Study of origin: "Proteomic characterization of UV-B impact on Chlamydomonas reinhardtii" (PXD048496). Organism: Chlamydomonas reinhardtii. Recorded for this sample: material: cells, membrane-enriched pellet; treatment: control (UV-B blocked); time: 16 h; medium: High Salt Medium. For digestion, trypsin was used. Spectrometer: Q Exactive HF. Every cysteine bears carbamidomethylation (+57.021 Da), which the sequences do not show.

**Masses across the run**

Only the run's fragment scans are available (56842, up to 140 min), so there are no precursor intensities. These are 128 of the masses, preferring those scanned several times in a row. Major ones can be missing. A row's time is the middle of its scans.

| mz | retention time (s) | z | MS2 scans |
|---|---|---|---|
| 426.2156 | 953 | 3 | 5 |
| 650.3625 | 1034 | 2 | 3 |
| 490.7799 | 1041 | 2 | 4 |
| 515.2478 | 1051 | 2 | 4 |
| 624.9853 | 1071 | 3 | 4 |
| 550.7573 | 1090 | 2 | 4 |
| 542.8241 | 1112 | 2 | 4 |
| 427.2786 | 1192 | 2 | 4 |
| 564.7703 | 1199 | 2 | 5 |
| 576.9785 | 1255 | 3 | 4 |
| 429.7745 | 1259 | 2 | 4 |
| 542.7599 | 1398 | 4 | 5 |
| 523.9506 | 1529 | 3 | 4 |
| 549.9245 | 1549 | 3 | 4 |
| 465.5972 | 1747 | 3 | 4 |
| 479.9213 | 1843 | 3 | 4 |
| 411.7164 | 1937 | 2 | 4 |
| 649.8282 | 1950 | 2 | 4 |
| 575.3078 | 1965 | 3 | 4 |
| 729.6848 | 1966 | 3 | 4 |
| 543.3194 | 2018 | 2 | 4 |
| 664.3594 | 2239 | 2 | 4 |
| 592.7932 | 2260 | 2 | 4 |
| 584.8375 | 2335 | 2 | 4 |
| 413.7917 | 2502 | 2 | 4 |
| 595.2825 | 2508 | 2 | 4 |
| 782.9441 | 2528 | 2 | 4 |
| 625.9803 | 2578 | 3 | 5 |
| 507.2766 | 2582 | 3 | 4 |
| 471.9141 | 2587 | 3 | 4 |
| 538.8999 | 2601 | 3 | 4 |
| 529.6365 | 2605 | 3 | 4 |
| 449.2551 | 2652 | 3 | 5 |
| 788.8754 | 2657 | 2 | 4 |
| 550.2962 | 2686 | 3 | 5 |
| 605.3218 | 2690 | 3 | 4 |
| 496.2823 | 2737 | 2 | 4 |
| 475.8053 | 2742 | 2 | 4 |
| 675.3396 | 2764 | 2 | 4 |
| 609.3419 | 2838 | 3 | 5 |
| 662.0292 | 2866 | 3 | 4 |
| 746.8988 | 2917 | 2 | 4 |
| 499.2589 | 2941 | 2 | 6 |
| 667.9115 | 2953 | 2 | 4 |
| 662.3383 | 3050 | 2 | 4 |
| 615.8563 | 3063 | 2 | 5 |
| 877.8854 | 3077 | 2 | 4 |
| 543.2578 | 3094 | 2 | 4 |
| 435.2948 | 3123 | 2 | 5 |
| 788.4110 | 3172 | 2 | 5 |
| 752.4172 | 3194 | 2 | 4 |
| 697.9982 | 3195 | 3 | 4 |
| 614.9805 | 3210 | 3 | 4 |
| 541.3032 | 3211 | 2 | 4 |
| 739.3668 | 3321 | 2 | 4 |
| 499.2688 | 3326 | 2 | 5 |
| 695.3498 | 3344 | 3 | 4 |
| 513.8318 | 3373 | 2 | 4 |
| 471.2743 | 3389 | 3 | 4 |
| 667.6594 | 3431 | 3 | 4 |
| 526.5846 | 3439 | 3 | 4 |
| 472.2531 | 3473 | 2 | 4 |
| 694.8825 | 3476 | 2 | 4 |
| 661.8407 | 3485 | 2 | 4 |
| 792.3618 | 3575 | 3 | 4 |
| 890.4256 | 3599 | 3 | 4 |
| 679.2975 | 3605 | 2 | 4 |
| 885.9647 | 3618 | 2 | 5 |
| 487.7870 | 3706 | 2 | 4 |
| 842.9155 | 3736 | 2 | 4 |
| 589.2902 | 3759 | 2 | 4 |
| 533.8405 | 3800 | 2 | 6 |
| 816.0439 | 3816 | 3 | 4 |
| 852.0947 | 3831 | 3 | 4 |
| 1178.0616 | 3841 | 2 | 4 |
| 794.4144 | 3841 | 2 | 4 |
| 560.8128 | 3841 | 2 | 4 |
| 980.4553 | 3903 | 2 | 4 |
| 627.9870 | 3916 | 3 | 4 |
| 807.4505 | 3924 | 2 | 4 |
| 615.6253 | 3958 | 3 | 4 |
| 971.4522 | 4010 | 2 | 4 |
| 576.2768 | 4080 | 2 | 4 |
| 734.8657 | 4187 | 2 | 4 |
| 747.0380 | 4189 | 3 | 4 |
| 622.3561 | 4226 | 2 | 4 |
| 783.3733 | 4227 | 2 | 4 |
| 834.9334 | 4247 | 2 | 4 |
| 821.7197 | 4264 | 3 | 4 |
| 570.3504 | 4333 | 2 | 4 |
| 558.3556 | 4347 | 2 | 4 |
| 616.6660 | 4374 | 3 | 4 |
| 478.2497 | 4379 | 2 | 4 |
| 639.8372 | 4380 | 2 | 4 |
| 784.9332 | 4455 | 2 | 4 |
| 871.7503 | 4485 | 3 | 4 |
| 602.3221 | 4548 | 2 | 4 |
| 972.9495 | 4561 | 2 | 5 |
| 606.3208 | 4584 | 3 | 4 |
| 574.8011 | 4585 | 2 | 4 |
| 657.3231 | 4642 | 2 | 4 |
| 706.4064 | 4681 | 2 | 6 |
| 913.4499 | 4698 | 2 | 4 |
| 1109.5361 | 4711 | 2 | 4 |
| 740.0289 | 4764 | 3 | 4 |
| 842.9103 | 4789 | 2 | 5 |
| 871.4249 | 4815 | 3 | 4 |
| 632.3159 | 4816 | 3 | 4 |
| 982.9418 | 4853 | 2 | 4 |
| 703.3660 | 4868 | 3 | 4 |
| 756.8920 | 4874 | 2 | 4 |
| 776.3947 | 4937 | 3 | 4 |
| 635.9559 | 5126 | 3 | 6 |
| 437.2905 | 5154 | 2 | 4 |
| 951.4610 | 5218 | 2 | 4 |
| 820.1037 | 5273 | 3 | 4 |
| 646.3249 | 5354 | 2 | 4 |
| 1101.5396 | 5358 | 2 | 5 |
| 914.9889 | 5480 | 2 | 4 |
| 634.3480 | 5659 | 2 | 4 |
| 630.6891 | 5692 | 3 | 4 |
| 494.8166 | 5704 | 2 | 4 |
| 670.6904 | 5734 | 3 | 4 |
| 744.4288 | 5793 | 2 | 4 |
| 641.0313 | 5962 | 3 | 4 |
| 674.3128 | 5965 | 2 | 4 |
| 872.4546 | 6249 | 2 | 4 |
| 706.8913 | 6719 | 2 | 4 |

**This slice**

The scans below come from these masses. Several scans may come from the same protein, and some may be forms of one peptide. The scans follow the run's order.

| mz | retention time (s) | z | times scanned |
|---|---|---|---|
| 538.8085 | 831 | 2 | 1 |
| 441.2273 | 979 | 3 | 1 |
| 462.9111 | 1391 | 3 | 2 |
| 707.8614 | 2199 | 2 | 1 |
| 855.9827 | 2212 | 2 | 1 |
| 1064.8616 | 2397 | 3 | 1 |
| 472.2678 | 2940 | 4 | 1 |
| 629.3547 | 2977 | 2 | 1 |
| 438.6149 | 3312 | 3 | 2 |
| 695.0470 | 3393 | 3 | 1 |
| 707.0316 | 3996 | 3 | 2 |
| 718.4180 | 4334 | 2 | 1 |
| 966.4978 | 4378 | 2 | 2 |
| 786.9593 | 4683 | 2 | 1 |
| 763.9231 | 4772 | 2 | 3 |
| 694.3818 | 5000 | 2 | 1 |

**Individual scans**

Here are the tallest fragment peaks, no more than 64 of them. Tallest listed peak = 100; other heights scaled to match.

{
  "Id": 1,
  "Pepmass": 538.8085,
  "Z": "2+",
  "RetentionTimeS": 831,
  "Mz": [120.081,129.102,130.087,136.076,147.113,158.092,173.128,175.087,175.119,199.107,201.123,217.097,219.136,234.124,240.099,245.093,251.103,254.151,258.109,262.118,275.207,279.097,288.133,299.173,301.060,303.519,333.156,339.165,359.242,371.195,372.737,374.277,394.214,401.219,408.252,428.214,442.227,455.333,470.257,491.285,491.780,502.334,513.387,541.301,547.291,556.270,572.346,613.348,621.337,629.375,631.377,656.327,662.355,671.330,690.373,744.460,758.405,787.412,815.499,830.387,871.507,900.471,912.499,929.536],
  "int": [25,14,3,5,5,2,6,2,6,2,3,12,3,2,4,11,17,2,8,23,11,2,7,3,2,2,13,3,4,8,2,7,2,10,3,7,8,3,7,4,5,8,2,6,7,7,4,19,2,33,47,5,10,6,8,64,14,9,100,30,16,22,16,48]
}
Best candidate: FNALEQVKK 0.99
Ions assigned: y1 = 147.113 | y2 = 275.207 | y3 = 374.277 | y4 = 502.334 | y5 = 631.377 | y6 = 744.460 | y6++ = 372.737 | y7 = 815.499 | y7++ = 408.252 | y8 = 929.536 | b2 = 262.118 | b3 = 333.156 | y1-H2O = 129.102 | y1-NH3 = 130.087 | b2-NH3 = 245.093 | b8-H2O = 912.499 | a2 = 234.124 | int(EQ-H2O) = 240.099 | int(EQ) = 258.109 | int(NAL) = 299.173 | int(LEQ) = 371.195 | int(NALE) = 428.214 | int(ALEQ) = 442.227 | int(LEQV) = 470.257 | F immonium = 120.081

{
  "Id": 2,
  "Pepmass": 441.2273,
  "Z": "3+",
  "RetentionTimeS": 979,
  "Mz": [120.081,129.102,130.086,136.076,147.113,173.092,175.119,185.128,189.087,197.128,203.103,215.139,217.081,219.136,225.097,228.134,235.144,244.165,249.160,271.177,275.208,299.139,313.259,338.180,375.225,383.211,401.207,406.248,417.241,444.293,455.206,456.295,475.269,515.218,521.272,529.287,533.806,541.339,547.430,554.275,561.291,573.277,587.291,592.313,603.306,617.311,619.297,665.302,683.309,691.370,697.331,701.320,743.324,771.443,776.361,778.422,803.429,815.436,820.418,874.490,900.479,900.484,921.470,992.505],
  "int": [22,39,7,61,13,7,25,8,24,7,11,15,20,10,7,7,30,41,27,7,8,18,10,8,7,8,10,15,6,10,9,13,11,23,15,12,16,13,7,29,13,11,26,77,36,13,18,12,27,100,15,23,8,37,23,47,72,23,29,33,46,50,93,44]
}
Best candidate: SEIATEVADMKK 0.99
Ions assigned: y1 = 147.113 | y2 = 275.208 | y3 = 406.248 | y4 = 521.272 | y5 = 592.313 | y6 = 691.370 | y7 = 820.418 | y8 = 921.470 | y9 = 992.505 | b2 = 217.081 | b4 = 401.207 | y1-H2O = 129.102 | y1-NH3 = 130.086 | a2 = 189.087

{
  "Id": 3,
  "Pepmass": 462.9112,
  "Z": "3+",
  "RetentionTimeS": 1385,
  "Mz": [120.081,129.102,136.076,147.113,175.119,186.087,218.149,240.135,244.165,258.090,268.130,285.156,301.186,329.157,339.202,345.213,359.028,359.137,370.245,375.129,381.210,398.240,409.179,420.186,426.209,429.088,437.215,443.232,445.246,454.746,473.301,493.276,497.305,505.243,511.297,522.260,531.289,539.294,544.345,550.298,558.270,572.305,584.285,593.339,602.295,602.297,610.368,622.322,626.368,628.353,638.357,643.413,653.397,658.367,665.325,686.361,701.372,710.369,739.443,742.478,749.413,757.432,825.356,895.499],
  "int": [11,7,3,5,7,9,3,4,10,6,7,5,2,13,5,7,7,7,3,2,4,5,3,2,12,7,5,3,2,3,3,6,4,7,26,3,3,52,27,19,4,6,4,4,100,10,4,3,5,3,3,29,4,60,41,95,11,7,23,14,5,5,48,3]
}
Best candidate: GRDPLFVPCTPK 0.99
Ions assigned: y1 = 147.113 | y2 = 244.165 | y3 = 345.213 | y4 = 505.243 | y5 = 602.297 | b3 = 329.157 | b4 = 426.209 | b5 = 539.294 | b6 = 686.361 | y1-H2O = 129.102 | y5-H2O = 584.285 | b4-NH3 = 409.179 | a5 = 511.297 | a6 = 658.367 | int(PCT) = 359.137 | F immonium = 120.081

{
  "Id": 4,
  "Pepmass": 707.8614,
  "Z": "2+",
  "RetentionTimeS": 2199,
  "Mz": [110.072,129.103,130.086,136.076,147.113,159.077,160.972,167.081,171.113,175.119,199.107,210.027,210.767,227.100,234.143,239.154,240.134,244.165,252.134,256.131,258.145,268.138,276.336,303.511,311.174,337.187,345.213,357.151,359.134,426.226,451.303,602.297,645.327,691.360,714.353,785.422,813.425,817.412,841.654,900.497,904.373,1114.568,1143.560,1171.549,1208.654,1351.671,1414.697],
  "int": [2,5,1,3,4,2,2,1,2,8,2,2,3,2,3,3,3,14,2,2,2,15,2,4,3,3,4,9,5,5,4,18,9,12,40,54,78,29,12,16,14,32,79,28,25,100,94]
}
Best candidate: [Formyl]-GRDPLFVPCTPK 0.45
Ions assigned: y1 = 147.113 | y2 = 244.165 | y3 = 345.213 | y5 = 602.297 | b3 = 357.151 | b6 = 714.353 | b7 = 813.425 | b10 = 1171.549 | y1-H2O = 129.103 | y1-NH3 = 130.086 | a10 = 1143.560

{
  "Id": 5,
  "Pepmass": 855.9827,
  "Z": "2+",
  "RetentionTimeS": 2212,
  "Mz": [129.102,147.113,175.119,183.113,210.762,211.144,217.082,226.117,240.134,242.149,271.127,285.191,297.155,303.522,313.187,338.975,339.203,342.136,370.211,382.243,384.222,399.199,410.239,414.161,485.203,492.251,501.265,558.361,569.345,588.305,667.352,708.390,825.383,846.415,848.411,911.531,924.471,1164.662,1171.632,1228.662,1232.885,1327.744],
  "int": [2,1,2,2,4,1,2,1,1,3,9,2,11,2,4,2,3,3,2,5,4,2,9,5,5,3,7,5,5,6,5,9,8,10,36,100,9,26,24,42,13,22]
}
Best candidate: LAGAAVGM[Oxidation]LPAGQAGLAVK 0.90
Ions assigned: y1 = 147.113 | y6 = 558.361 | y10 = 911.531 | y12 = 1171.632 | y13 = 1228.662 | y14 = 1327.744 | b3 = 242.149 | b4 = 313.187 | b5 = 384.222 | y1-H2O = 129.102 | a4 = 285.191 | int(LP) = 211.144 | int(PAG) = 226.117 | int(LPAG) = 339.203

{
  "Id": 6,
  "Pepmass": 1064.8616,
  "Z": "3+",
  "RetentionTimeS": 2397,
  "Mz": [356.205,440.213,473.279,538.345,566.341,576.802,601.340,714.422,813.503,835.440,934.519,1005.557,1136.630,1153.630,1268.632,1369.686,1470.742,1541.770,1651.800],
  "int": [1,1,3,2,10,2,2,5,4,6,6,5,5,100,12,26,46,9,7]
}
Best candidate: AAGRPIPGDVAM[Oxidation]NAEGQATTDPNEVLQGGAIR 0.90
Ions assigned: y5 = 473.279 | y6 = 601.340 | y7 = 714.422 | y8 = 813.503 | y11 = 1153.630 | y13 = 1369.686 | y14 = 1470.742 | y15 = 1541.770 | b4 = 356.205 | b6 = 566.341 | b9 = 835.440 | b10 = 934.519 | b11 = 1005.557 | b12++ = 576.802 | b17 = 1651.800 | a6 = 538.345 | int(PNEV) = 440.213

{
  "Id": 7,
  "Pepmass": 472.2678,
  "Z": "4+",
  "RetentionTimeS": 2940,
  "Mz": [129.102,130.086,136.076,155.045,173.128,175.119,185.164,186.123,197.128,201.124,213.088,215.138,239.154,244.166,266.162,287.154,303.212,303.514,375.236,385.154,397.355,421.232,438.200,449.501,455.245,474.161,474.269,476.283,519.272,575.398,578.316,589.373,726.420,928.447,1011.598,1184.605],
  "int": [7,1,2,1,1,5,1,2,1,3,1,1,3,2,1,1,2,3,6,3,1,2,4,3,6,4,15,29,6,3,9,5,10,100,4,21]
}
Best candidate: AGKPVERPFSDILTSIR 0.90
Ions assigned: y1 = 175.119 | y3 = 375.236 | y4 = 476.283 | y5 = 589.373 | b11 = 1184.605

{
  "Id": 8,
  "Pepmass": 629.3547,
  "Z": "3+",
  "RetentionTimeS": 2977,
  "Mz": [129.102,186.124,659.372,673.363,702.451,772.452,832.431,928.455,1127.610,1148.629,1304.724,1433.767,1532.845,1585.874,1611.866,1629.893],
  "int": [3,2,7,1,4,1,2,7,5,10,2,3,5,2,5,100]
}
Best candidate: AGKPVERPFSDILTSIR 0.90
Ions assigned: y6 = 702.451 | y10 = 1148.629 | y11 = 1304.724 | y12 = 1433.767 | y13 = 1532.845 | y14 = 1629.893 | y14-H2O = 1611.866 | int(GK) = 186.124

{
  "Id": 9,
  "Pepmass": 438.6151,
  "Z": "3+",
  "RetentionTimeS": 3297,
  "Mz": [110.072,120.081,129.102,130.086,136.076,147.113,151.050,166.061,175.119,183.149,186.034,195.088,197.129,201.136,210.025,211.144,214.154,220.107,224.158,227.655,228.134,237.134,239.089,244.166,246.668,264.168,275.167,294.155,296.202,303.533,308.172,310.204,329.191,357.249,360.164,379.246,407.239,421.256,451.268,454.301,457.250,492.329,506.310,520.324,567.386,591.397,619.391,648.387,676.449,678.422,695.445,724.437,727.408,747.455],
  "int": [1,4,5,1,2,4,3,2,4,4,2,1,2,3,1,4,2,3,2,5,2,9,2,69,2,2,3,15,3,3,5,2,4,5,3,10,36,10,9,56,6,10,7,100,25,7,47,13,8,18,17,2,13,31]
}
Best candidate: VHGILVQLPLPK 0.99
Ions assigned: y1 = 147.113 | y2 = 244.166 | y3 = 357.249 | y4 = 454.301 | y4++ = 227.655 | y5 = 567.386 | y6 = 695.445 | b2 = 237.134 | b3 = 294.155 | b4 = 407.239 | b5 = 520.324 | b6 = 619.391 | b7 = 747.455 | y1-H2O = 129.102 | y1-NH3 = 130.086 | y6-NH3 = 678.422 | a4 = 379.246 | a5 = 492.329 | a6 = 591.397 | int(LP-CO) = 183.149 | int(HG) = 195.088 | int(LP) = 211.144 | int(VQ) = 228.134 | int(HGI) = 308.172 | int(HGIL) = 421.256 | H immonium = 110.072

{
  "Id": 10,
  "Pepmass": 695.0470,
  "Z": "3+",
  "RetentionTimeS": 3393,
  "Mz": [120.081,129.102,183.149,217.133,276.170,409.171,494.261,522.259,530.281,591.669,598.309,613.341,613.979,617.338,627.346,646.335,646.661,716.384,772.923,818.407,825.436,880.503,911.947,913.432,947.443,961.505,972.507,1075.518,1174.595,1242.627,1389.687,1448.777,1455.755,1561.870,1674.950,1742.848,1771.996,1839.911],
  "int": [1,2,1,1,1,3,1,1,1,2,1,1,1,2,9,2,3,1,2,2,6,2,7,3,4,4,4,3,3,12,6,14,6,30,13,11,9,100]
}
Best candidate: [Gln->pyro-Glu]-QEAPLITDRFNALEQVKK 0.60
Ions assigned: y12 = 1448.777 | y13 = 1561.870 | y14 = 1674.950 | y15 = 1771.996 | b4 = 409.171 | b5 = 522.259 | y1-H2O = 129.102 | y12-NH3++ = 716.384 | y13-NH3++ = 772.923 | b6-H2O = 617.338 | a5 = 494.261 | F immonium = 120.081
Likely interfering peptide: FPPGTEGRPFAYFVQTGGR (3+), giving y11 = 1242.627 | y13 = 1455.755 | y16 = 1742.848 | y17 = 1839.911

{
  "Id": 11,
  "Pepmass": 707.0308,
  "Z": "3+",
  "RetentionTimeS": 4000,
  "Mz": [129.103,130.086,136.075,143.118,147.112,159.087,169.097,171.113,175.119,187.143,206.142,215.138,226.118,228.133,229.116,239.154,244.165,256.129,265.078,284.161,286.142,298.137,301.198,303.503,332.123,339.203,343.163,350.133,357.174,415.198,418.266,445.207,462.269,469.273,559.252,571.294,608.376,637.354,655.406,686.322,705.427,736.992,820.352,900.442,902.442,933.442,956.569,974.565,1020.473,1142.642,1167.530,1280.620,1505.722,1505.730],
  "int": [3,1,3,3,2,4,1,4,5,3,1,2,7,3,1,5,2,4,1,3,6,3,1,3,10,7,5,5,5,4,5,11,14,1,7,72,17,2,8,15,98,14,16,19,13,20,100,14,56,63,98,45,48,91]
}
Best candidate: VAGTTALPQLFSLGYHQCR 0.99
Ions assigned: y1 = 175.119 | y6 = 820.352 | y7 = 933.442 | y8 = 1020.473 | y9 = 1167.530 | y10 = 1280.620 | y12 = 1505.730 | b2 = 171.113 | b3 = 228.133 | a2 = 143.118 | int(LPQ) = 339.203 | Y immonium = 136.075

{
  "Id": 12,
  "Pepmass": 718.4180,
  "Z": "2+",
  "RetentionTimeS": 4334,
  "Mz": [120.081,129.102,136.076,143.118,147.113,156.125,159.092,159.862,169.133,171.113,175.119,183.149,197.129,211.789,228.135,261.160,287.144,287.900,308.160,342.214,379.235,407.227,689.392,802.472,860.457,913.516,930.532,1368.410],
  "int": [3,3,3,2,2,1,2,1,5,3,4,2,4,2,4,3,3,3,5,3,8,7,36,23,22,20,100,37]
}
Best candidate: [Gln->pyro-Glu]-QVPVVQLSSAGIVR 0.90
Ions assigned: y1 = 175.119 | y7 = 689.392 | y8 = 802.472 | y9 = 930.532 | b3 = 308.160 | b4 = 407.227 | y9-NH3 = 913.516 | a4 = 379.235 | int(GI-CO) = 143.118 | int(VP-CO) = 169.133 | int(GI) = 171.113 | int(VP) = 197.129 | int(VQ) = 228.135

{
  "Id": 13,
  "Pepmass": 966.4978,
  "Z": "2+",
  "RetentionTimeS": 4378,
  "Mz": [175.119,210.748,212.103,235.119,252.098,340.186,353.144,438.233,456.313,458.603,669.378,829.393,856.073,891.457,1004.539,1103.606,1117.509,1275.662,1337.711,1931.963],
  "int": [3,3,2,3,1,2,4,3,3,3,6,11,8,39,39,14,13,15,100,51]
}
Best candidate: [Gln->pyro-Glu]-QGSPLEPHVLPYLVEDR 0.90
Ions assigned: y1 = 175.119 | y7 = 891.457 | y8 = 1004.539 | y9 = 1103.606 | y11 = 1337.711 | b4 = 353.144 | b8 = 829.393 | int(PH) = 235.119 | int(PLE) = 340.186

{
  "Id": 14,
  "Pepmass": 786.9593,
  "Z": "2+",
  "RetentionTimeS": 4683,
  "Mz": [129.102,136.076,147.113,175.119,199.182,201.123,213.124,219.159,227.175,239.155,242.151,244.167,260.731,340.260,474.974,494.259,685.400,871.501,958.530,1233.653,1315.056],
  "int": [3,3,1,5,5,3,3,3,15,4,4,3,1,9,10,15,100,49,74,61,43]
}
Best candidate: LLLFQSSVPSLGVGR 0.90
Ions assigned: y1 = 175.119 | y7 = 685.400 | y9 = 871.501 | y10 = 958.530 | y12 = 1233.653 | b2 = 227.175 | b3 = 340.260 | a2 = 199.182 | int(SL) = 201.123

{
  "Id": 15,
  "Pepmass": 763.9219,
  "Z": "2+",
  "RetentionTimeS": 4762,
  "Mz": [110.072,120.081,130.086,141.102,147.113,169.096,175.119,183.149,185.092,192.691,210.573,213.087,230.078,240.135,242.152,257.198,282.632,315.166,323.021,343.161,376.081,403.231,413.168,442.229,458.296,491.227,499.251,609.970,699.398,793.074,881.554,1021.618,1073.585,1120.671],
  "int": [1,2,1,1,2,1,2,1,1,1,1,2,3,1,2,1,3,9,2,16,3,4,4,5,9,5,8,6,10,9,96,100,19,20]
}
Best candidate: [Formyl]-SNIVGM[Oxidation]PAALLLQR 0.40
Ions assigned: y1 = 175.119 | y8 = 881.554 | b2 = 230.078 | b3 = 343.161 | b4 = 442.229 | b5 = 499.251 | y10-CH4SO = 1021.618 | a3 = 315.166 | int(PAA) = 240.135

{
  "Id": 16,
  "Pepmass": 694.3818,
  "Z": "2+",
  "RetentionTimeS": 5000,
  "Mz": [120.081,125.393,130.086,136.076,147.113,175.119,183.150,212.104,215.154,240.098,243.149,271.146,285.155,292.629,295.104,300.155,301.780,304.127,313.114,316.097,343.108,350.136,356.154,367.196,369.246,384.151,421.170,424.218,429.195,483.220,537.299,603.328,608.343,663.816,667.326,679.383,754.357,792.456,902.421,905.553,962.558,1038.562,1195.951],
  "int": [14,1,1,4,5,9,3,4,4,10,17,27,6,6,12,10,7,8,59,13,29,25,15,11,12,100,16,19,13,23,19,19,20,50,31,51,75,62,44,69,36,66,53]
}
Best candidate: [Gln->pyro-Glu]-QSNAVLLAAIGGYK 0.99
Ions assigned: y1 = 147.113 | y3 = 367.196 | y4 = 424.218 | y5 = 537.299 | y6 = 608.343 | y7 = 679.383 | y8 = 792.456 | y9 = 905.553 | b3 = 313.114 | b4 = 384.151 | b5 = 483.220 | y1-NH3 = 130.086 | b3-H2O = 295.104 | a4 = 356.154 | int(NAV) = 285.155 | int(LLAA) = 369.246 | Y immonium = 136.076

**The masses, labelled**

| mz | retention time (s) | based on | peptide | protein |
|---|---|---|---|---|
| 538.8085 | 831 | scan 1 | FNALEQVKK | psbE |
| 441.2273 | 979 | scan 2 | SEIATEVADMKK | Uncharacterized protein (A8JH65) |
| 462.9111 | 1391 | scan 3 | GRDPLFVPCTPK | Uncharacterized protein (A8JH65) |
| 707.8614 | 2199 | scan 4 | [Formyl]-GRDPLFVPCTPK (only a guess) | Uncharacterized protein (A8JH65), if the peptide is right |
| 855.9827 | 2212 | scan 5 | LAGAAVGM[Oxidation]LPAGQAGLAVK | Uncharacterized protein (A0A2K3E4D9) |
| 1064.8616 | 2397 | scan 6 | AAGRPIPGDVAM[Oxidation]NAEGQATTDPNEVLQGGAIR | cysteine-S-conjugate beta-lyase (A0A2K3CUB3) |
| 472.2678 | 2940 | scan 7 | AGKPVERPFSDILTSIR | psbE |
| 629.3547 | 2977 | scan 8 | AGKPVERPFSDILTSIR | psbE |
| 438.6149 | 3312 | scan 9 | VHGILVQLPLPK | Uncharacterized protein (A8JH65) |
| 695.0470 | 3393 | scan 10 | [Gln->pyro-Glu]-QEAPLITDRFNALEQVKK (uncertain) | psbE, if the peptide is right |
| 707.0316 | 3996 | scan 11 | VAGTTALPQLFSLGYHQCR | Glucosidase II subunit alpha (A0A2K3DYA8) |
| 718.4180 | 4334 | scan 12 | [Gln->pyro-Glu]-QVPVVQLSSAGIVR | COP-II coat subunit (A0A2K3E191) |
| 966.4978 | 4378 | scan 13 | [Gln->pyro-Glu]-QGSPLEPHVLPYLVEDR | COP-II coat subunit (A0A2K3E191) |
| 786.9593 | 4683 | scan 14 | LLLFQSSVPSLGVGR | COP-II coat subunit (A0A2K3E191) |
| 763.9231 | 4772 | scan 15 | [Formyl]-SNIVGM[Oxidation]PAALLLQR (only a guess) | Uncharacterized protein (A8JH65), if the peptide is right |
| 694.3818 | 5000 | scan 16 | [Gln->pyro-Glu]-QSNAVLLAAIGGYK | 3-isopropylmalate dehydrogenase (A8I7N8) |

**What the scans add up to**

- Scans 1, 7 and 8: 2 peptides of Cytochrome b559 subunit alpha (psbE, P48268). These scans cover residues 2-18 and 70-78 of its 82 residues. Scan 10 may belong here too.
- Scans 2, 3 and 9: 3 peptides of Uncharacterized protein (CHLRE_03g182450v5, A8JH65). These scans cover residues 59-70, 134-145 and 177-188 of its 340 residues. Scans 4 and 15 may belong here too.
- Scans 12, 13 and 14: 3 peptides of COP-II coat subunit (CHLRE_02g091150v5, A0A2K3E191). These scans cover residues 361-374, 580-594 and 1007-1023 of its 1044 residues.